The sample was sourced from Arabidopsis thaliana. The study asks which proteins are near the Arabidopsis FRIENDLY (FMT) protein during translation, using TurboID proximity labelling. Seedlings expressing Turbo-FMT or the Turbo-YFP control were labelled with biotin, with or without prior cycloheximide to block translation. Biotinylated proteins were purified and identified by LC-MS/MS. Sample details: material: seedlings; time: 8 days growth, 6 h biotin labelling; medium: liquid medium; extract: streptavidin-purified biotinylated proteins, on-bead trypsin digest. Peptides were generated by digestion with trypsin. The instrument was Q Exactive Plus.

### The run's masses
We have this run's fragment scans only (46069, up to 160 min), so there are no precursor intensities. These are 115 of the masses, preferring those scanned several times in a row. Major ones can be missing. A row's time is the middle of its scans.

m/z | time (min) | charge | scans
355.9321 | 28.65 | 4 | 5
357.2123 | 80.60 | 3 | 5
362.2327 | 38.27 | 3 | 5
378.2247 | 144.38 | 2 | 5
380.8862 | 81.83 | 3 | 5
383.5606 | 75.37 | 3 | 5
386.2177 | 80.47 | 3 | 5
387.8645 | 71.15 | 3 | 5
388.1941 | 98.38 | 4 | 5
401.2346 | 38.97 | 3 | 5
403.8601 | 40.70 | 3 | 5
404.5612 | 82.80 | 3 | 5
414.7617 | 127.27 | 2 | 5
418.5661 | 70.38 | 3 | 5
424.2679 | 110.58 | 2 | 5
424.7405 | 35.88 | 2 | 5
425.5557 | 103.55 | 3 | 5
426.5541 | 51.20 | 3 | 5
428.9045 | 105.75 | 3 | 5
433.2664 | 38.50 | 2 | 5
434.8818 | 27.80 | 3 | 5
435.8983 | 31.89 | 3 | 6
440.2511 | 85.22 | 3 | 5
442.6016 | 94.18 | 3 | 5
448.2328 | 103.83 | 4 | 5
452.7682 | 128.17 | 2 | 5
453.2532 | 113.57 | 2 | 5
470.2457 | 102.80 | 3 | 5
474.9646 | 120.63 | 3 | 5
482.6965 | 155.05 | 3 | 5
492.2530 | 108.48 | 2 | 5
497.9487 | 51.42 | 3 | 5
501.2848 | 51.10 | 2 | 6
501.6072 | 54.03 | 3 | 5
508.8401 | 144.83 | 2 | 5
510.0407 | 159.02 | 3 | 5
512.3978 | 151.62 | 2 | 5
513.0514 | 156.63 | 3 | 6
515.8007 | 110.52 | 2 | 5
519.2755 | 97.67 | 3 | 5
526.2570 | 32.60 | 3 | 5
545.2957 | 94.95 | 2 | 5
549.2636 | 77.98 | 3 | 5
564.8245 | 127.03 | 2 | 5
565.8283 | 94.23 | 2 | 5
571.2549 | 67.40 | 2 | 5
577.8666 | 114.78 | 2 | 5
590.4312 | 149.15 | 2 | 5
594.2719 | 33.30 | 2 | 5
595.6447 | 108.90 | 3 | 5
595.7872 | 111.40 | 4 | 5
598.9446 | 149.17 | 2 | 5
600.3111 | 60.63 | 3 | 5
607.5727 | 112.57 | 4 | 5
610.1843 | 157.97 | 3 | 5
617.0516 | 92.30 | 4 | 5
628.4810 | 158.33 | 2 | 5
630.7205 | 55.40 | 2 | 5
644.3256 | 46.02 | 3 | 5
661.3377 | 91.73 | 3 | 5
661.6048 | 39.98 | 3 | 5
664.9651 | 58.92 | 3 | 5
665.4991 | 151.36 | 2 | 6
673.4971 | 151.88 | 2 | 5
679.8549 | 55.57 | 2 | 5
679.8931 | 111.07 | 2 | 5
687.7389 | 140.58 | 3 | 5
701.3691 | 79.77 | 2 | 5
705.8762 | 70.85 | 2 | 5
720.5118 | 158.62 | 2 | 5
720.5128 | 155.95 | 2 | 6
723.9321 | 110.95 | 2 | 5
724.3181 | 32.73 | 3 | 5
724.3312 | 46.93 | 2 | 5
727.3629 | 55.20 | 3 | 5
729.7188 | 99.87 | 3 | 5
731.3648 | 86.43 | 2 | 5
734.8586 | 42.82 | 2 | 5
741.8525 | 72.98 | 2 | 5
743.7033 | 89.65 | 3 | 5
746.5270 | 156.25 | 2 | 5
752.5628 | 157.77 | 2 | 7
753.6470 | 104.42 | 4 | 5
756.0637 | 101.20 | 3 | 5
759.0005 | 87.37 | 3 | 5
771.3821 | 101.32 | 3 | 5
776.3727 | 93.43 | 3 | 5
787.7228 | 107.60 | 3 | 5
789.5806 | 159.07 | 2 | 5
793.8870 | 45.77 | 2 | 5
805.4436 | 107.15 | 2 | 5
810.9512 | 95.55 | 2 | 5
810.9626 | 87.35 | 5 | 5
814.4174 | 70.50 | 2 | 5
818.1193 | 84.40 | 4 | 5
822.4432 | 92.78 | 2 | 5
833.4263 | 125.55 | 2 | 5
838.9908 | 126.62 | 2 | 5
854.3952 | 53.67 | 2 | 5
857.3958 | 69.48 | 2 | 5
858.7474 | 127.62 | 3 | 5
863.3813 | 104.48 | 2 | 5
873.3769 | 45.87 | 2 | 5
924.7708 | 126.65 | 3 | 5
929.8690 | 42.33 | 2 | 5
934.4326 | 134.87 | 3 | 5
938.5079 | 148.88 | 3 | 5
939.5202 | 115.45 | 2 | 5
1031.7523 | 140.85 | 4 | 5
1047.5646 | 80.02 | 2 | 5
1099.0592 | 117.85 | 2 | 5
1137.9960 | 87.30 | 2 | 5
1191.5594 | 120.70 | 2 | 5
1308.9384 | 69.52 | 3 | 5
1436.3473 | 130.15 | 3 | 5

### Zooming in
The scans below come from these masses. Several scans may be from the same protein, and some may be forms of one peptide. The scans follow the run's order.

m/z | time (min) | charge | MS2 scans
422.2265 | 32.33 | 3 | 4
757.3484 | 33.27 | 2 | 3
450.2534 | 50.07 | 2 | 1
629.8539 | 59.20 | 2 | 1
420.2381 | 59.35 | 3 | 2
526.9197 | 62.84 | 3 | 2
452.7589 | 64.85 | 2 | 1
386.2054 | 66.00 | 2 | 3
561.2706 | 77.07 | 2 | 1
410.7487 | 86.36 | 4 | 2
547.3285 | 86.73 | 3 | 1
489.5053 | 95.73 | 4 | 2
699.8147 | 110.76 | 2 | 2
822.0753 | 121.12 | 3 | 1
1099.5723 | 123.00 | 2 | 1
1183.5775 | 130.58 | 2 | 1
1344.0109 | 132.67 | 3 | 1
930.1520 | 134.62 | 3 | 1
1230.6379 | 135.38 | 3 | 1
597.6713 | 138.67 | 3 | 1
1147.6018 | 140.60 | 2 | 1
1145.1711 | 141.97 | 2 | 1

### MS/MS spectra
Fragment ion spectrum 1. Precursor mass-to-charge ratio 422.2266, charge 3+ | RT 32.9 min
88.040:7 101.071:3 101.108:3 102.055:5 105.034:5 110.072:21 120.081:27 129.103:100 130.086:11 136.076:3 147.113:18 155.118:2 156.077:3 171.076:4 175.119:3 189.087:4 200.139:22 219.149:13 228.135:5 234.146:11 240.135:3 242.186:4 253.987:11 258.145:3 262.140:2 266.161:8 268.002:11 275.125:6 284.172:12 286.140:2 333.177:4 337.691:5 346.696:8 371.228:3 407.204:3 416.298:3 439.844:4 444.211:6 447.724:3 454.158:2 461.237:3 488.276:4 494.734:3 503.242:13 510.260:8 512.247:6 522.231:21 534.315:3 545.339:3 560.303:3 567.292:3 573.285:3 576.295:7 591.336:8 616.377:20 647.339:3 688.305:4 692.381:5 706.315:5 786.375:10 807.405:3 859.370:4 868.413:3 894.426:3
Candidate: LKESDTGLHHK
Confidence: almost certain
Source protein: Protein REDUCED CHLOROPLAST COVERAGE 1 (REC1, F4HS99)
Interpreted peaks: immonium D 88.040; immonium K 101.108; immonium E 102.055; immonium H 110.072; y1-H2O 129.103; y1-NH3 130.086; y1 147.113; b2 242.186; y2-H2O 266.161; y2 284.172; y6-H2O++ 337.691; y6++ 346.696; b3 371.228; y8++ 447.724; y9-H2O++ 503.242; y9++ 512.247; y4 534.315; y10-H2O++ 567.292; b5 573.285; y10++ 576.295; y5 591.336; y6 692.381; y7 807.405; y8 894.426

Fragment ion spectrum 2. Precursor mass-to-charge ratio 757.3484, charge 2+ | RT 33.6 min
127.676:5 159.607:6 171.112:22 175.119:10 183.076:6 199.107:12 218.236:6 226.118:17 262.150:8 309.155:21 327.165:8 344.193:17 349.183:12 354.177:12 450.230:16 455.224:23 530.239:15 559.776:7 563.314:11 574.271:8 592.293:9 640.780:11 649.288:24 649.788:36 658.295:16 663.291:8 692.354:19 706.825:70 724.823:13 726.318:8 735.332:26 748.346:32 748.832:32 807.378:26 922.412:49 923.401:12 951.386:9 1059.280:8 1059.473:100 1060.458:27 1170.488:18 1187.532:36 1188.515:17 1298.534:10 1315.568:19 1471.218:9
Candidate: TPQQHDDELTSSR
Confidence: almost certain
Source protein: Protein REDUCED CHLOROPLAST COVERAGE 1 (REC1, F4HS99)
Interpreted peaks: a2 171.112; y1 175.119; b2 199.107; int(PQ) 226.118; y2 262.150; b3-H2O 309.155; b3 327.165; y3 349.183; int(PQQ) 354.177; y4 450.230; b4 455.224; y9++ 530.239; y5 563.314; b5-H2O 574.271; y11-H2O++ 649.288; y11-NH3++ 649.788; y11++ 658.295; y6 692.354; y12++ 706.825; precursor-H2O++ 748.346; precursor-NH3++ 748.832; y7 807.378; y8 922.412; b8 951.386; y9 1059.473; y10-NH3 1170.488; y10 1187.532

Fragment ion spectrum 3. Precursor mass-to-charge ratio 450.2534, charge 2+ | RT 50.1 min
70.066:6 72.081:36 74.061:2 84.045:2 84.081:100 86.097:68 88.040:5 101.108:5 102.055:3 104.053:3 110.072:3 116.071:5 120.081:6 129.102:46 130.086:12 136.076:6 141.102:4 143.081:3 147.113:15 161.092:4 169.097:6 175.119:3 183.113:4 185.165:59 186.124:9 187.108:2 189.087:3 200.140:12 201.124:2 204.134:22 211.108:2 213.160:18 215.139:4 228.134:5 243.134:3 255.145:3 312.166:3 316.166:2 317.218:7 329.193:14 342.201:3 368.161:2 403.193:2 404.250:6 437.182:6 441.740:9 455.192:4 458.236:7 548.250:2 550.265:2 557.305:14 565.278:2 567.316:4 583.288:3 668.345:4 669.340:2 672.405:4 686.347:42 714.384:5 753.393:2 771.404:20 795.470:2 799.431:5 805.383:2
Candidate: KGFYSIGK
Confidence: almost certain
Source protein: Protein REDUCED CHLOROPLAST COVERAGE 1 (REC1, F4HS99)
Interpreted peaks: immonium K-NH3 84.081; immonium L/I 86.097; a1 101.108; immonium F 120.081; y1-H2O 129.102; y1-NH3 130.086; immonium Y 136.076; y1 147.113; b2-NH3 169.097; b2 186.124; y2-NH3 187.108; y2 204.134; b3-NH3 316.166; y3 317.218; int(GFY) 368.161; y4 404.250; precursor-NH3++ 441.740; int(GFYS) 455.192; b5-H2O 565.278; y5 567.316; b5 583.288; y6 714.384; b7 753.393; y7 771.404
Likely also present: VIEVEGPR/2 at m/z 449.75, with y1 175.119; b2 213.160; y3 329.193; b3 342.201; y4 458.236; y5 557.305; y6 686.347; y7 799.431

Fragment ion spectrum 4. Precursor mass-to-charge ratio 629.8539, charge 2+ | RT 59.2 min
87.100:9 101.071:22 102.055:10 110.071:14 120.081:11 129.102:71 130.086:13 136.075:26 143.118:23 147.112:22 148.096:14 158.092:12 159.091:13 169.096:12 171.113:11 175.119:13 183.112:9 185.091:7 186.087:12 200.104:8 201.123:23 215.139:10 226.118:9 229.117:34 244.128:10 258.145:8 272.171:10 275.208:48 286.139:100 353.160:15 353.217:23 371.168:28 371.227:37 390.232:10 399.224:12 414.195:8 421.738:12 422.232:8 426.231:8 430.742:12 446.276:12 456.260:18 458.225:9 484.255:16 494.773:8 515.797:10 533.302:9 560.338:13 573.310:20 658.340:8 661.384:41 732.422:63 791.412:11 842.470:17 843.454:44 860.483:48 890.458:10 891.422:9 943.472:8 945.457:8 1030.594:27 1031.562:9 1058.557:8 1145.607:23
Candidate: IDGIQATGLDKK
Confidence: almost certain
Source protein: Protein REDUCED CHLOROPLAST COVERAGE 1 (REC1, F4HS99)
Interpreted peaks: immonium Q 101.071; y1-H2O 129.102; y1-NH3 130.086; int(GI-CO) 143.118; y1 147.112; int(GI) 171.113; int(QA) 200.104; a2 201.123; b2 229.117; int(DK) 244.128; a3 258.145; y2 275.208; b3 286.139; a4 371.227; y3 390.232; b4 399.224; int(DGIQ) 414.195; y8-H2O++ 421.738; y8-NH3++ 422.232; y8++ 430.742; y10++ 515.797; y5 560.338; y11++ 573.310; y6 661.384; y7 732.422; y8-H2O 842.470; y8-NH3 843.454; y8 860.483; y10 1030.594; y11 1145.607

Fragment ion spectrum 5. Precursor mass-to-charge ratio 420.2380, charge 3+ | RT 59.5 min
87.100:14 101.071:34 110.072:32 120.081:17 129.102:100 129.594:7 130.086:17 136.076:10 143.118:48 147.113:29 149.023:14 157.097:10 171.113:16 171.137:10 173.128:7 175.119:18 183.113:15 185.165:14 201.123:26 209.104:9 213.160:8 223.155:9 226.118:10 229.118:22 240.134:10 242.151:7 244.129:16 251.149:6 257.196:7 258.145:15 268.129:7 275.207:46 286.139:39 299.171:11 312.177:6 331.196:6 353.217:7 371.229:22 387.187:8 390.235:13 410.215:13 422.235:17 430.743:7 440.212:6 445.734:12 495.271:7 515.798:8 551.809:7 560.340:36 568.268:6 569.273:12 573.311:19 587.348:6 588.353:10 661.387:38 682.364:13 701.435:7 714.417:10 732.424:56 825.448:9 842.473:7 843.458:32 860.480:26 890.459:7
The same neutral mass as scan 4, at another charge and at about the same time. Shared peaks include scan 4's y3, y5, y6, y7, y8, y8++, y10++ and y11++.
Candidate: IDGIQATGLDKK
Confidence: almost certain
Source protein: Protein REDUCED CHLOROPLAST COVERAGE 1 (REC1, F4HS99)
Interpreted peaks: immonium Q 101.071; y1-H2O 129.102; y2-NH3++ 129.594; y1-NH3 130.086; int(GI-CO) 143.118; y1 147.113; int(GI) 171.113; a2 201.123; b2 229.118; int(IQ) 242.151; int(DK) 244.129; y2-H2O 257.196; a3 258.145; b3-H2O 268.129; y2 275.207; b3 286.139; int(GIQ) 299.171; y6++ 331.196; int(TGLD) 387.187; y3 390.235; y8-NH3++ 422.235; y8++ 430.743; y10++ 515.798; y5 560.340; y11++ 573.311; y6 661.387; y7-H2O 714.417; y7 732.424; y8-H2O 842.473; y8-NH3 843.458; y8 860.480

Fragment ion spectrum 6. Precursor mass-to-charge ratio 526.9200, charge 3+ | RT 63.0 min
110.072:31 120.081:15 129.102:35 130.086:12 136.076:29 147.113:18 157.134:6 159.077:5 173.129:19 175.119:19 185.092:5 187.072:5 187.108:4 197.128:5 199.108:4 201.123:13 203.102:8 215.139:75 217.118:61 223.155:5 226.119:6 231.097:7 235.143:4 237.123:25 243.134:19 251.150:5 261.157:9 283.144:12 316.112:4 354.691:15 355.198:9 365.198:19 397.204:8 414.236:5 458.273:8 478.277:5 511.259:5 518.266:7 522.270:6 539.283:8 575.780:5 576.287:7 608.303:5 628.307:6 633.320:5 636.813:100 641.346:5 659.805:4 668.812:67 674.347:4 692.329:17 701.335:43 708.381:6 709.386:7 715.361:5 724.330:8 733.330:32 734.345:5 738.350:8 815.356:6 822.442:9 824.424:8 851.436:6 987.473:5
Candidate: LEGEEIDRDSIM[Oxidation]R
Confidence: almost certain
Source protein: Protein REDUCED CHLOROPLAST COVERAGE 1 (REC1, F4HS99)
Interpreted peaks: y1 175.119; a2 215.139; b2 243.134; int(EGE) 316.112; y6++ 397.204; y4-CH4SO 458.273; y8++ 511.259; y4 522.270; y9++ 575.780; y11-CH4SO++ 636.813; y11-H2O++ 659.805; y11++ 668.812; y12-CH4SO++ 701.335; y12-H2O++ 724.330; y12++ 733.330

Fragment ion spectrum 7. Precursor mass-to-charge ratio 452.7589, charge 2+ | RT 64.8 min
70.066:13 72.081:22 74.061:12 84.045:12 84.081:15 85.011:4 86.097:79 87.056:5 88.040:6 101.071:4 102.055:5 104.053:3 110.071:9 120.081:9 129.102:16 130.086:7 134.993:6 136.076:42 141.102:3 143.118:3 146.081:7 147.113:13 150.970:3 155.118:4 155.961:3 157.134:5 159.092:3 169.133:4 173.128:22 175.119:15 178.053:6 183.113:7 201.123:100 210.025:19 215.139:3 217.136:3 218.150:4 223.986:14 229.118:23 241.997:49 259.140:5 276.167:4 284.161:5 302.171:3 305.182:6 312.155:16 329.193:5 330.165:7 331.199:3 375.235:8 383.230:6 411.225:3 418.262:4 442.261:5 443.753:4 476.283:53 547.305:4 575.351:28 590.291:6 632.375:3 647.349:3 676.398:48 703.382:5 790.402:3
Candidate: DLTVTVTR
Confidence: almost certain
Source protein: Protein REDUCED CHLOROPLAST COVERAGE 1 (REC1, F4HS99)
Interpreted peaks: immonium V 72.081; immonium T 74.061; immonium L/I 86.097; a1 88.040; y1 175.119; a2 201.123; int(LT) 215.139; b2 229.118; y2-NH3 259.140; y2 276.167; a3 302.171; b3-H2O 312.155; b3 330.165; y3 375.235; b4-H2O 411.225; precursor-H2O++ 443.753; y4 476.283; y5 575.351; y6 676.398

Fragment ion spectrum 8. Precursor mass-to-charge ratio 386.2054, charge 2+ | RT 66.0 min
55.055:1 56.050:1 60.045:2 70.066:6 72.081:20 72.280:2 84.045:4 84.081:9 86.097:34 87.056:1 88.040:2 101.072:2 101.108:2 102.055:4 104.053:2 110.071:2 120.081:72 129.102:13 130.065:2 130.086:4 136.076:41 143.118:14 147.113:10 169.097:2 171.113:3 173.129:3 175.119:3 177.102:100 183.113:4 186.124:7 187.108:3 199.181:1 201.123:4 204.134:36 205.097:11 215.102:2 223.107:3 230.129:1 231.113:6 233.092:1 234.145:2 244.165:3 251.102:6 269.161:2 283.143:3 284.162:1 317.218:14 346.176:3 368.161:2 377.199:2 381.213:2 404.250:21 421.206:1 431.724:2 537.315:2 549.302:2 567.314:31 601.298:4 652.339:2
Relative to scan 3, the neutral mass is about 128.10 Da lighter. Shared peaks include that scan's y1, y2, y3, y4 and y5.
Candidate: GFYSIGK
Confidence: almost certain
Source protein: Protein REDUCED CHLOROPLAST COVERAGE 1 (REC1, F4HS99)
Interpreted peaks: immonium S 60.045; immonium K-NH3 84.081; immonium L/I 86.097; immonium K 101.108; immonium F 120.081; y1-H2O 129.102; y1-NH3 130.086; immonium Y 136.076; int(IG-CO) 143.118; y1 147.113; int(IG) 171.113; int(SI-CO) 173.129; a2 177.102; int(SI-H2O) 183.113; y2-H2O 186.124; y2-NH3 187.108; int(SI) 201.123; y2 204.134; b2 205.097; int(YS-CO) 223.107; int(YS-H2O) 233.092; int(YS) 251.102; y5++ 284.162; y3 317.218; b3 368.161; precursor-H2O++ 377.199; y4 404.250; int(YSIG) 421.206; y5-H2O 549.302; y5 567.314

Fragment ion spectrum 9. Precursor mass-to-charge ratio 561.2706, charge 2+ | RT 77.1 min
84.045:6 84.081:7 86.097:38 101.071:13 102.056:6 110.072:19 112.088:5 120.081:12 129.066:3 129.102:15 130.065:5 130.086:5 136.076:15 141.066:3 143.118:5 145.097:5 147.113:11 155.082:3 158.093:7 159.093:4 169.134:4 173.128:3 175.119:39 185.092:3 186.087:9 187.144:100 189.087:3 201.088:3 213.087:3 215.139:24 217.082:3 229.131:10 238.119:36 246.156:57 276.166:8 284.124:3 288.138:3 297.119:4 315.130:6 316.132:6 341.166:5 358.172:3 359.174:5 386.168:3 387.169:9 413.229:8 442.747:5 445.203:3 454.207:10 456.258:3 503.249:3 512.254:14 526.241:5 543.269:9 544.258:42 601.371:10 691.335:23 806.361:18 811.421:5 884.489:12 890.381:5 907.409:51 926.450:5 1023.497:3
Candidate: TLTDFMHTR
Confidence: highly likely
Source protein: Protein REDUCED CHLOROPLAST COVERAGE 1 (REC1, F4HS99) (or a close relative)
Interpreted peaks: immonium L/I 86.097; immonium H 110.072; immonium R-NH3 112.088; immonium F 120.081; y1-NH3 158.093; y1 175.119; a2 187.144; int(TD-CO) 189.087; b2 215.139; int(TD) 217.082; y2 276.166; y3 413.229; y7-H2O++ 445.203; y7++ 454.207; y5 691.335; y6 806.361; y7-NH3 890.381; y7 907.409

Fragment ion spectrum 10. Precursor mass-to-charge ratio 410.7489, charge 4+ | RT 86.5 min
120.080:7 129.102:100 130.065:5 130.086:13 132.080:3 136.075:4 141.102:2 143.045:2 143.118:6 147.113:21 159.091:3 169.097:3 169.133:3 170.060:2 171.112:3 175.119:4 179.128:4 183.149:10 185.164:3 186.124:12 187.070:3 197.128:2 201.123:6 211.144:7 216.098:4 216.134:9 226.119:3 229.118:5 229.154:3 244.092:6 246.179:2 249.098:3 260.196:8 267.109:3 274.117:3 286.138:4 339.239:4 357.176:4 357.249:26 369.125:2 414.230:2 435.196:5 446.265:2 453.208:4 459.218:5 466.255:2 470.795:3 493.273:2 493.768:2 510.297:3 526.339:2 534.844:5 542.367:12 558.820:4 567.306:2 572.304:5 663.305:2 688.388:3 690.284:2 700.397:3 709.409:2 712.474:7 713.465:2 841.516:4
Candidate: SKNELKVEGLGKPLK
Confidence: almost certain
Source protein: Protein REDUCED CHLOROPLAST COVERAGE 1 (REC1, F4HS99)
Interpreted peaks: y1-H2O 129.102; y1-NH3 130.086; y1 147.113; y3++ 179.128; b2 216.134; y2 260.196; int(VEG) 286.138; y3-H2O 339.239; int(NEL) 357.176; y3 357.249; b4 459.218; y9++ 470.795; b9++ 493.273; y10++ 534.844; y5 542.367; b5 572.304; b6 700.397; y7 712.474; y8 841.516

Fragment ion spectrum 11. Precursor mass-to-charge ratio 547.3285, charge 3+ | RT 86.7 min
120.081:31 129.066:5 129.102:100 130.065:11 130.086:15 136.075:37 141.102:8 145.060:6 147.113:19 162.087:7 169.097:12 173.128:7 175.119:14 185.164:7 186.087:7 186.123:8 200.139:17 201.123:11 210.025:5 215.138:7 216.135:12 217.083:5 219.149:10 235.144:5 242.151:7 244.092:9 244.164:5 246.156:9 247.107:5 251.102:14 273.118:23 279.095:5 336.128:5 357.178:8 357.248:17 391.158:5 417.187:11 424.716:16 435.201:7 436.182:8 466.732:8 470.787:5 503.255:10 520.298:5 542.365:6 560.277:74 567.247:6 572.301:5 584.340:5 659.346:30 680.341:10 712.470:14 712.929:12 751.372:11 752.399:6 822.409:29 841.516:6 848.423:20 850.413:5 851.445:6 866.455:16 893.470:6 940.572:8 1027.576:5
The same neutral mass as scan 10, at another charge and at about the same time. The peaks in common include that scan's b2, b5, y1, y3, y5, y7, y8 and y9++.
Candidate: SKNELKVEGLGKPLK
Confidence: highly likely
Source protein: Protein REDUCED CHLOROPLAST COVERAGE 1 (REC1, F4HS99)
Interpreted peaks: y1-H2O 129.102; y1-NH3 130.086; y1 147.113; b2 216.135; y3 357.248; y9++ 470.787; y5 542.365; b5 572.301; y7 712.470; y13++ 712.929; y8 841.516; y9 940.572

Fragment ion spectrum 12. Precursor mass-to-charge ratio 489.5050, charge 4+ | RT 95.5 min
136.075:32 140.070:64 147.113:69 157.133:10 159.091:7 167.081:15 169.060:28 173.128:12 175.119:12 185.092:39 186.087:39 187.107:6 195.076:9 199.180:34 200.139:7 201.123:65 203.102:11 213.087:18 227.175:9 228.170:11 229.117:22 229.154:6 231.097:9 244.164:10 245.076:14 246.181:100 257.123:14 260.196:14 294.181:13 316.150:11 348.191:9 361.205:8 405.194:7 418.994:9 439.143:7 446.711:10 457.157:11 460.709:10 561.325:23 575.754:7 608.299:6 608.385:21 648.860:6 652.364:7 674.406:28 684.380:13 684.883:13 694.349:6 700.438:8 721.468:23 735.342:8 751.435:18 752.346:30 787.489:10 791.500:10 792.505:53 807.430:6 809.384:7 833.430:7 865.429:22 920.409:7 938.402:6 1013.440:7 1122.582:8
Candidate: ETEDIAKEDHLLSIDVK
Confidence: almost certain
Source protein: Protein REDUCED CHLOROPLAST COVERAGE 1 (REC1, F4HS99)
Interpreted peaks: y1 147.113; a2 203.102; b2-H2O 213.087; y2-H2O 228.170; y2-NH3 229.154; b2 231.097; y2 246.181; int(SID) 316.150; y3 361.205; b4-H2O 457.157; y5 561.325; b10-H2O++ 575.754; y11++ 648.860; y6 674.406; y12++ 684.380; y12++ isotope 684.883; y7 787.489; b9-H2O 1013.440

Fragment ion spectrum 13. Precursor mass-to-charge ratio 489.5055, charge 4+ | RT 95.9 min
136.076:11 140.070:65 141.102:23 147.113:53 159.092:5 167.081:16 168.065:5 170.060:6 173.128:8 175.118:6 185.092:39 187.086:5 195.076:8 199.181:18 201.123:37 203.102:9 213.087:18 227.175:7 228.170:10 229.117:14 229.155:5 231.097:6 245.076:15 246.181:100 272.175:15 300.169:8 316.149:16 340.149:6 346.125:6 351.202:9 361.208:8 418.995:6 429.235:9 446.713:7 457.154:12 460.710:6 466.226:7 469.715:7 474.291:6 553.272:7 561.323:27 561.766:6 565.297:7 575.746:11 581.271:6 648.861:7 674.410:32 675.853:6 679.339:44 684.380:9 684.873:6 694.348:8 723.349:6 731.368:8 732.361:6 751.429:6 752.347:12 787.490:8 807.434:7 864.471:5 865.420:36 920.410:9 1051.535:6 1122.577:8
The same precursor as scan 12 and at about the same time. The peaks in common include that scan's y1, y2, y3, y5, y6, y7, y11++ and y12++.
Candidate: ETEDIAKEDHLLSIDVK
Confidence: almost certain
Source protein: Protein REDUCED CHLOROPLAST COVERAGE 1 (REC1, F4HS99)
Interpreted peaks: y1 147.113; a2 203.102; b2-H2O 213.087; y2-H2O 228.170; y2-NH3 229.155; b2 231.097; y2 246.181; int(SID) 316.149; int(TED) 346.125; y3 361.208; int(LSID) 429.235; b4-H2O 457.154; y4 474.291; y5 561.323; y11++ 648.861; y6 674.410; y12++ 684.380; y7 787.490
Likely also present: IWNVDGFK/2 at m/z 489.76, with b2 300.169; y3 351.202; y4 466.226; y5 565.297; y6 679.339; y7 865.420

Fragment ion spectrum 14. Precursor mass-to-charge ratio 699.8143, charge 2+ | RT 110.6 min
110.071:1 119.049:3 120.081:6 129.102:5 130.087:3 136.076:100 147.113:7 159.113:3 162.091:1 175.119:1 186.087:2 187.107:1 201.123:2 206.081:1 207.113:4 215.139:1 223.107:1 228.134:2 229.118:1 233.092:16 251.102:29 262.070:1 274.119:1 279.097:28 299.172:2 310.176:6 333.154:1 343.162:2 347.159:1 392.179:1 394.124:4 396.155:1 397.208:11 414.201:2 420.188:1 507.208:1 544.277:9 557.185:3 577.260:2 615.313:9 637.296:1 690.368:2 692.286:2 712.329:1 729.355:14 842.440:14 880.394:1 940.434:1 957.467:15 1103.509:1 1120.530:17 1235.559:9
Candidate: YDYDLNAFSYK
Confidence: almost certain
Source protein: Protein REDUCED CHLOROPLAST COVERAGE 1 (REC1, F4HS99)
Interpreted peaks: immonium F 120.081; y1-H2O 129.102; y1-NH3 130.087; immonium Y 136.076; y1 147.113; int(NA) 186.087; int(DL-CO) 201.123; int(LN) 228.134; int(DL) 229.118; a2 251.102; b2 279.097; int(LNA) 299.172; y2 310.176; int(NAF) 333.154; int(DLN) 343.162; int(YDL) 392.179; int(DYD) 394.124; y3 397.208; int(DLNA) 414.201; int(NAFS) 420.188; int(DYDL) 507.208; y4 544.277; b4 557.185; y5 615.313; y6-NH3 712.329; y6 729.355; y7 842.440; y8-NH3 940.434; y8 957.467; y9-NH3 1103.509; y9 1120.530; y10 1235.559

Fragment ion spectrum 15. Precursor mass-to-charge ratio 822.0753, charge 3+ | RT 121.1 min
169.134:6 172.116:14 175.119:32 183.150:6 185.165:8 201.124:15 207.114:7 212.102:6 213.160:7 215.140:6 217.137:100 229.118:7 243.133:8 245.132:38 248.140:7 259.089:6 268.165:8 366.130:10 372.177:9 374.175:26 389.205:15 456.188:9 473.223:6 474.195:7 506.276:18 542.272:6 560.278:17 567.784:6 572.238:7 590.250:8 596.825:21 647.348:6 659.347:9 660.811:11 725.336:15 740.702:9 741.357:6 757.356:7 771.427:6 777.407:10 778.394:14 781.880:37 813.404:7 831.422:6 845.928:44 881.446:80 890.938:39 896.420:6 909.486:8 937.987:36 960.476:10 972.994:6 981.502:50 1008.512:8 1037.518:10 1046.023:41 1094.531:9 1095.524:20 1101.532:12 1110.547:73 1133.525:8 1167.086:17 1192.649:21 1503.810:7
Candidate: MLEESIAKLEGEEIDRDSIMR
Confidence: almost certain
Source protein: Protein REDUCED CHLOROPLAST COVERAGE 1 (REC1, F4HS99)
Interpreted peaks: y1 175.119; int(SI) 201.124; int(LE-CO) 215.140; a2 217.137; int(ID) 229.118; int(LE) 243.133; b2 245.132; int(LEE) 372.177; b3 374.175; y6++ 389.205; int(DRDS) 474.195; y4 506.276; y9++ 567.784; b5-H2O 572.238; b5 590.250; y11++ 660.811; y12++ 725.336; y19+++ 740.702; y6 777.407; y20+++ 778.394; y13++ 781.880; y14++ 845.928; y15++ 881.446; y16++ 937.987; y17-NH3++ 972.994; y17++ 981.502; y18-NH3++ 1037.518; y18++ 1046.023; y19-H2O++ 1101.532; y19++ 1110.547; y20++ 1167.086

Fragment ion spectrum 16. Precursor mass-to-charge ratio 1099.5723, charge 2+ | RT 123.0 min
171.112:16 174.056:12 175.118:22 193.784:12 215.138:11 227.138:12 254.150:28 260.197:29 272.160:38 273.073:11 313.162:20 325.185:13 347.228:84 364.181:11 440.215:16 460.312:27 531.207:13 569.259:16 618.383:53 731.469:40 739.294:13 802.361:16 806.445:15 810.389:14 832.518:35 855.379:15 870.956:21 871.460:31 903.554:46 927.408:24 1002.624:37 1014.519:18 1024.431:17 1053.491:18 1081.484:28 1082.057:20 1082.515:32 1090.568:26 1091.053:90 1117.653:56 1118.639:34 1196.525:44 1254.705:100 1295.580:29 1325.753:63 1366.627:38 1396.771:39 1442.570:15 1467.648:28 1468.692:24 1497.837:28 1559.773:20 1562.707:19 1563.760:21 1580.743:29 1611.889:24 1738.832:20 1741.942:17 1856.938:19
Candidate: GLTADENTAAHDVATLGTISLK
Confidence: almost certain
Source protein: Protein REDUCED CHLOROPLAST COVERAGE 1 (REC1, F4HS99)
Interpreted peaks: b2 171.112; int(LT) 215.138; b3-H2O 254.150; y2 260.197; b3 272.160; b4-H2O 325.185; y3 347.228; b5-H2O 440.215; y4 460.312; b6-H2O 569.259; y6 618.383; y7 731.469; b8 802.361; y16++ 806.445; b17-H2O++ 810.389; y8 832.518; b9-H2O 855.379; y17++ 870.956; y17++ isotope 871.460; y9 903.554; b10-NH3 927.408; y10 1002.624; y20++ 1014.519; b11 1081.484; precursor-H2O++ 1090.568; precursor-NH3++ 1091.053; y11 1117.653; b12 1196.525; y12 1254.705; b13 1295.580; y13 1325.753; b14 1366.627; y14 1396.771; b15 1467.648; y15 1497.837; b16 1580.743; y16 1611.889; b18 1738.832

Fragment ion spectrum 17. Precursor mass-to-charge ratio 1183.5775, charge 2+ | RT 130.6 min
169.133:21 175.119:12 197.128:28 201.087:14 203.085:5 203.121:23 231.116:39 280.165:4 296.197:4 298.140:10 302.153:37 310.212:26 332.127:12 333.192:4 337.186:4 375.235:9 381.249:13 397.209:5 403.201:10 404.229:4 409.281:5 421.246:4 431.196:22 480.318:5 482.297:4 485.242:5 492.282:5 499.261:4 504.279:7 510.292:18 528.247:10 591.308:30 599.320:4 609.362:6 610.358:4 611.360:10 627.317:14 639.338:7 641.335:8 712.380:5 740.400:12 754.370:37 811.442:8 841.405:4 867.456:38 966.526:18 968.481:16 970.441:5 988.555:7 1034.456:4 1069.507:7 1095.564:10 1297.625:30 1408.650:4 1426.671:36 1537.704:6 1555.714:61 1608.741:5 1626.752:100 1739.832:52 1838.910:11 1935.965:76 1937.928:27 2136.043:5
Candidate: VMAEPVLAEEDSEVLYSETVR
Confidence: almost certain
Source protein: Protein REDUCED CHLOROPLAST COVERAGE 1 (REC1, F4HS99)
Interpreted peaks: int(PV-CO) 169.133; y1 175.119; int(PV) 197.128; int(AE) 201.087; int(MA) 203.085; a2 203.121; b2 231.116; int(AEP) 298.140; b3 302.153; int(PVL) 310.212; int(MAE) 332.127; y3 375.235; int(PVLA) 381.249; int(AEPV) 397.209; a4 403.201; b4 431.196; y4 504.279; int(PVLAE) 510.292; b5 528.247; y5 591.308; a6 599.320; b6 627.317; int(PVLAEE) 639.338; b7 740.400; y6 754.370; b8 811.442; y7 867.456; y8 966.526; y17++ 968.481; y9 1095.564; y11 1297.625; y12-H2O 1408.650; y12 1426.671; y13-H2O 1537.704; y13 1555.714; y14-H2O 1608.741; y14 1626.752; y15 1739.832; y16 1838.910; y17 1935.965; y19 2136.043

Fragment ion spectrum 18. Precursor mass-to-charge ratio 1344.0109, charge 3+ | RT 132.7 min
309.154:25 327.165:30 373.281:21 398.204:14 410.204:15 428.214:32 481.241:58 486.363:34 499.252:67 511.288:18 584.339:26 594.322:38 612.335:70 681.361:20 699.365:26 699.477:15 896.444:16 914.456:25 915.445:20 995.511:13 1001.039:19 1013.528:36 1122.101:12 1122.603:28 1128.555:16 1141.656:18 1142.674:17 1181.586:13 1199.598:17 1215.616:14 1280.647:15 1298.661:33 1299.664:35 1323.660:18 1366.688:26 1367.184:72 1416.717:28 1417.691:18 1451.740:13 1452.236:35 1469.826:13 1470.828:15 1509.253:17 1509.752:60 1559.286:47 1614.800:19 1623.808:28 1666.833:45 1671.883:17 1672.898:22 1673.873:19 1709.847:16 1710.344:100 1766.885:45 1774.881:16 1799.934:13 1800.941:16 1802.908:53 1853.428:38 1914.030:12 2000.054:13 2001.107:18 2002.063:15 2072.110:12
Candidate: TPQTALSSQVDAVSSEADTAASLQSDAEKNAQENVLILK
Confidence: almost certain
Source protein: Protein REDUCED CHLOROPLAST COVERAGE 1 (REC1, F4HS99)
Interpreted peaks: b3-H2O 309.154; b3 327.165; y3 373.281; int(PQTA) 398.204; b4-H2O 410.204; b4 428.214; b5-H2O 481.241; y4 486.363; b5 499.252; int(PQTAL) 511.288; a6 584.339; b6-H2O 594.322; b6 612.335; b7-H2O 681.361; b7 699.365; y6 699.477; b9-H2O 896.444; b9 914.456; b10-H2O 995.511; b10 1013.528; y21++ 1122.101; y21++ isotope 1122.603; b11 1128.555; y10 1141.656; b12-H2O 1181.586; b12 1199.598; b13-H2O 1280.647; b13 1298.661; b13 isotope 1299.664; y26++ 1366.688; y26++ isotope 1367.184; y28++ 1451.740; y28++ isotope 1452.236; y13 1469.826; y13 isotope 1470.828; y29++ 1509.253; y15 1671.883; y15 isotope 1672.898; y33++ 1709.847; y16 1799.934; y16 isotope 1800.941; y18 2000.054

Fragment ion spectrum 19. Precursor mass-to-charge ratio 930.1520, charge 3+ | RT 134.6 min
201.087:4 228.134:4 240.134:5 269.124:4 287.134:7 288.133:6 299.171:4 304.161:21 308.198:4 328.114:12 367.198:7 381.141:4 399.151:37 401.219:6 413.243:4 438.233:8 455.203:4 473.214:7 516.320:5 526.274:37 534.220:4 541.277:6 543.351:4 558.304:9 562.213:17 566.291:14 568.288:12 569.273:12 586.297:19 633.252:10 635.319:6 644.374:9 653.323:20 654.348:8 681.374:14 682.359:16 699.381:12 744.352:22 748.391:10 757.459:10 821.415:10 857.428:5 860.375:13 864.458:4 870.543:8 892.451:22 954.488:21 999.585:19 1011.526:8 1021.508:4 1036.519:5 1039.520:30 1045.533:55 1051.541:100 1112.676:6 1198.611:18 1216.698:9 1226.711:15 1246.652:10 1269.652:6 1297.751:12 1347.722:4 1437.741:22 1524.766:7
Candidate: ANTWLIPPTAAQSPAAFPPLPVEDER
Confidence: almost certain
Source protein: Protein REDUCED CHLOROPLAST COVERAGE 1 (REC1, F4HS99)
Interpreted peaks: int(PAA) 240.134; b3-H2O 269.124; b3 287.134; int(TW) 288.133; y2 304.161; int(IPP) 308.198; int(PPTA) 367.198; int(TWL) 401.219; int(PPTAA) 438.233; b4-H2O 455.203; b4 473.214; y9++ 526.274; a5 558.304; int(PPTAAQ) 566.291; b5-H2O 568.288; b5-NH3 569.273; b5 586.297; b6-H2O 681.374; b6-NH3 682.359; b6 699.381; y6 744.352; y7 857.428; y8 954.488; y20-H2O++ 1036.519; y20++ 1045.533; y9 1051.541; y10 1198.611; b12-H2O 1246.652; y11 1269.652; y13 1437.741; y14 1524.766

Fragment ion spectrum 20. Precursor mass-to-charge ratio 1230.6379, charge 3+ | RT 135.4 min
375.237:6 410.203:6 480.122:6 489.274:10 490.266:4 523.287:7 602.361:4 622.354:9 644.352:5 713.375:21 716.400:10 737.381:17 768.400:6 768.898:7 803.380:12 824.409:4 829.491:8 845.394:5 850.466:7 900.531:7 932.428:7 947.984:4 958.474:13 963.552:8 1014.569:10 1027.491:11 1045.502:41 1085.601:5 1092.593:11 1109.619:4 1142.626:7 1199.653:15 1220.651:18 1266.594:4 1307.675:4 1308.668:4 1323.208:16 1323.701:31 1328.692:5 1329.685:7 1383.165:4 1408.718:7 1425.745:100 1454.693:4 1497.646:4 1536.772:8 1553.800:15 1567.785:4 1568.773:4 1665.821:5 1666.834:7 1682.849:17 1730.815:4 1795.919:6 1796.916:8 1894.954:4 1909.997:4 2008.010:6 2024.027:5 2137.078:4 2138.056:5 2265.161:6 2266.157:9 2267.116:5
Candidate: LEKESEELSPPSQIVDLLEQPEGGANALNINSLR
Confidence: almost certain
Source protein: Protein REDUCED CHLOROPLAST COVERAGE 1 (REC1, F4HS99)
Interpreted peaks: y3 375.237; int(PPSQ) 410.203; y4 489.274; int(PPSQI) 523.287; y5 602.361; int(PPSQIV) 622.354; y14++ 713.375; y6 716.400; y15-H2O++ 768.400; y15-NH3++ 768.898; y7 829.491; b7 845.394; y8 900.531; b17++ 947.984; b8 958.474; y9 1014.569; b9-H2O 1027.491; b9 1045.502; y10 1085.601; y11 1142.626; y12 1199.653; y25++ 1323.208; y25++ isotope 1323.701; y13 1328.692; b25-H2O++ 1329.685; y14-NH3 1408.718; y14 1425.745; b13 1454.693; y15-NH3 1536.772; y15 1553.800; b14 1567.785; y16-NH3 1665.821; b15 1666.834; y16 1682.849; y17 1795.919; y17 isotope 1796.916; b17 1894.954; b18 2008.010; y19 2024.027; b19 2137.078; b20 2265.161; b20 isotope 2266.157

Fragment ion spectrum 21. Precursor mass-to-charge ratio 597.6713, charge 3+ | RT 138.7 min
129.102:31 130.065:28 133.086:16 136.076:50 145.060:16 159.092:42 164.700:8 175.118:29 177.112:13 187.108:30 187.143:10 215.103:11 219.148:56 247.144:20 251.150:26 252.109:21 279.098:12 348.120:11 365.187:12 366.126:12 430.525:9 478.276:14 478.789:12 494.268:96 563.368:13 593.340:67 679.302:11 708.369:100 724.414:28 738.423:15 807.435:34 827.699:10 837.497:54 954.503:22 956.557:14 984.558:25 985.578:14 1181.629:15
Candidate: VFLLHNLFVDVATFR
Confidence: almost certain
Source protein: Protein REDUCED CHLOROPLAST COVERAGE 1 (REC1, F4HS99)
Interpreted peaks: y1 175.118; int(VD-CO) 187.108; int(VD) 215.103; a2 219.148; b2 247.144; int(LH) 251.150; int(HN) 252.109; int(LLHN) 478.276; y4 494.268; y5 593.340; y6 708.369; b6 724.414; y7 807.435; b7 837.497; y8 954.503; b8 984.558; y10 1181.629

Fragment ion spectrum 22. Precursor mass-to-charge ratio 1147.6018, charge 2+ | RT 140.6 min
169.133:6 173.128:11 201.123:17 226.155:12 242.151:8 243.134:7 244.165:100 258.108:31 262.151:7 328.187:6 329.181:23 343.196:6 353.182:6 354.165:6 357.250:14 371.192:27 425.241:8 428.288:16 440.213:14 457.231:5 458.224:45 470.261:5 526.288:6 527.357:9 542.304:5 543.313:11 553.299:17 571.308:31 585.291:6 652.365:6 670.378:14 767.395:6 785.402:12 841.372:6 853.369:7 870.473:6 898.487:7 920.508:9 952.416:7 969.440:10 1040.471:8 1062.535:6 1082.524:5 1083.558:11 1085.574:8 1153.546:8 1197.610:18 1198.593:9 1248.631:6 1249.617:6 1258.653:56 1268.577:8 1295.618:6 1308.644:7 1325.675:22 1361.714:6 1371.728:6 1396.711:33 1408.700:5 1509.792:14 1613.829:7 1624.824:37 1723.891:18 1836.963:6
Candidate: SLQELVDLAQNYYTEVAIPK
Confidence: almost certain
Source protein: Protein REDUCED CHLOROPLAST COVERAGE 1 (REC1, F4HS99)
Interpreted peaks: a2 173.128; b2 201.123; y2-H2O 226.155; int(LQ) 242.151; int(EL) 243.134; y2 244.165; int(QE) 258.108; int(LVD) 328.187; b3 329.181; int(LQE-H2O) 353.182; y3 357.250; int(LQE) 371.192; y4 428.288; b4-H2O 440.213; int(ELVD) 457.231; b4 458.224; int(QELV) 470.261; y5 527.357; a5 543.313; b5-H2O 553.299; b5 571.308; b6-H2O 652.365; b6 670.378; b7-H2O 767.395; b7 785.402; b8 898.487; y8 920.508; y10 1197.610; y11-NH3 1308.644; y11 1325.675; y12 1396.711; y13 1509.792; y14 1624.824; y15 1723.891; y16 1836.963

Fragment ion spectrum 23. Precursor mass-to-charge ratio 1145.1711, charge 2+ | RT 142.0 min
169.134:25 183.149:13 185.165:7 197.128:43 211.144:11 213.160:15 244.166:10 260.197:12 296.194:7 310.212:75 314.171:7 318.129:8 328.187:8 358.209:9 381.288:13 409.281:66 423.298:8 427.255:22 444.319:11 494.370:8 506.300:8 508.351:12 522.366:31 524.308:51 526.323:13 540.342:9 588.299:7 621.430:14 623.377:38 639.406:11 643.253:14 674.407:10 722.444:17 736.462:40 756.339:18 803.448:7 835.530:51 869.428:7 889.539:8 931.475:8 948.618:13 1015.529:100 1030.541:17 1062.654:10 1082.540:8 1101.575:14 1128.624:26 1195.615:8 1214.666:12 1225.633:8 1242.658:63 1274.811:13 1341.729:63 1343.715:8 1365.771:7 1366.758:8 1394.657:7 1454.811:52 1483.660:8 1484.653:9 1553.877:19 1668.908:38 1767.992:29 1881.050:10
Candidate: VLPVIVDVIVNLPDETEAILK
Confidence: almost certain
Source protein: Protein REDUCED CHLOROPLAST COVERAGE 1 (REC1, F4HS99)
Interpreted peaks: int(PV-CO) 169.134; int(LP-CO) 183.149; a2 185.165; int(PV) 197.128; int(LP) 211.144; b2 213.160; y2 260.197; b3 310.212; int(VDV) 314.171; int(IVD) 328.187; a4 381.288; b4 409.281; int(LPVI) 423.298; int(VIVD) 427.255; y4 444.319; a5 494.370; b5 522.366; int(PVIVD) 524.308; b6 621.430; int(PVIVDV) 623.377; y6 674.407; b7 736.462; y7 803.448; b8 835.530; b9 948.618; y9 1015.529; y10 1128.624; y11-NH3 1225.633; y11 1242.658; b12 1274.811; y12 1341.729; y13 1454.811; y14 1553.877; y15 1668.908; y16 1767.992; y17 1881.050

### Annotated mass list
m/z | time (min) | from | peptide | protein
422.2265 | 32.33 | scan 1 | LKESDTGLHHK | REC1
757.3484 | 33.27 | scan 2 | TPQQHDDELTSSR | REC1
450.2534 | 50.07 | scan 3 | KGFYSIGK | REC1
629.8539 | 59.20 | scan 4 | IDGIQATGLDKK | REC1
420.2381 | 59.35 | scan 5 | IDGIQATGLDKK | REC1
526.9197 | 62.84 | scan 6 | LEGEEIDRDSIM[Oxidation]R | REC1
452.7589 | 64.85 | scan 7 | DLTVTVTR | REC1
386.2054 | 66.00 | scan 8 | GFYSIGK | REC1
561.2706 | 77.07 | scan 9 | TLTDFMHTR | REC1 (or a close relative)
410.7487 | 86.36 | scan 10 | SKNELKVEGLGKPLK | REC1
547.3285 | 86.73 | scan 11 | SKNELKVEGLGKPLK | REC1
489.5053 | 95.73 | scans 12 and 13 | ETEDIAKEDHLLSIDVK | REC1
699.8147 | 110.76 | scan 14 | YDYDLNAFSYK | REC1
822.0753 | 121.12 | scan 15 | MLEESIAKLEGEEIDRDSIMR | REC1
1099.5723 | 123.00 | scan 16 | GLTADENTAAHDVATLGTISLK | REC1
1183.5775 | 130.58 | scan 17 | VMAEPVLAEEDSEVLYSETVR | REC1
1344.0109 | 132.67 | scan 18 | TPQTALSSQVDAVSSEADTAASLQSDAEKNAQENVLILK | REC1
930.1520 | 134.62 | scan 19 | ANTWLIPPTAAQSPAAFPPLPVEDER | REC1
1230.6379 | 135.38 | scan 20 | LEKESEELSPPSQIVDLLEQPEGGANALNINSLR | REC1
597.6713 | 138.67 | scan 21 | VFLLHNLFVDVATFR | REC1
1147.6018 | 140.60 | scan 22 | SLQELVDLAQNYYTEVAIPK | REC1
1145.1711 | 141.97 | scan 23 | VLPVIVDVIVNLPDETEAILK | REC1

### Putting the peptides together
- Scans 1, 2, 3, 4, 5, 6, 7, 8, 9, 10, 11, 12, 13, 14, 15, 16, 17, 18, 19, 20, 21, 22 and 23: 20 peptides of Protein REDUCED CHLOROPLAST COVERAGE 1 (REC1, F4HS99). These scans cover residues 21-41, 200-216, 230-237, 282-307, 351-365, 373-401, 414-425, 435-456, 466-499, 513-525, 531-551, 579-593, 609-647, 658-688, 705-713 and 808-818 of its 1797 residues. 1 of the peptides could also come from a close relative.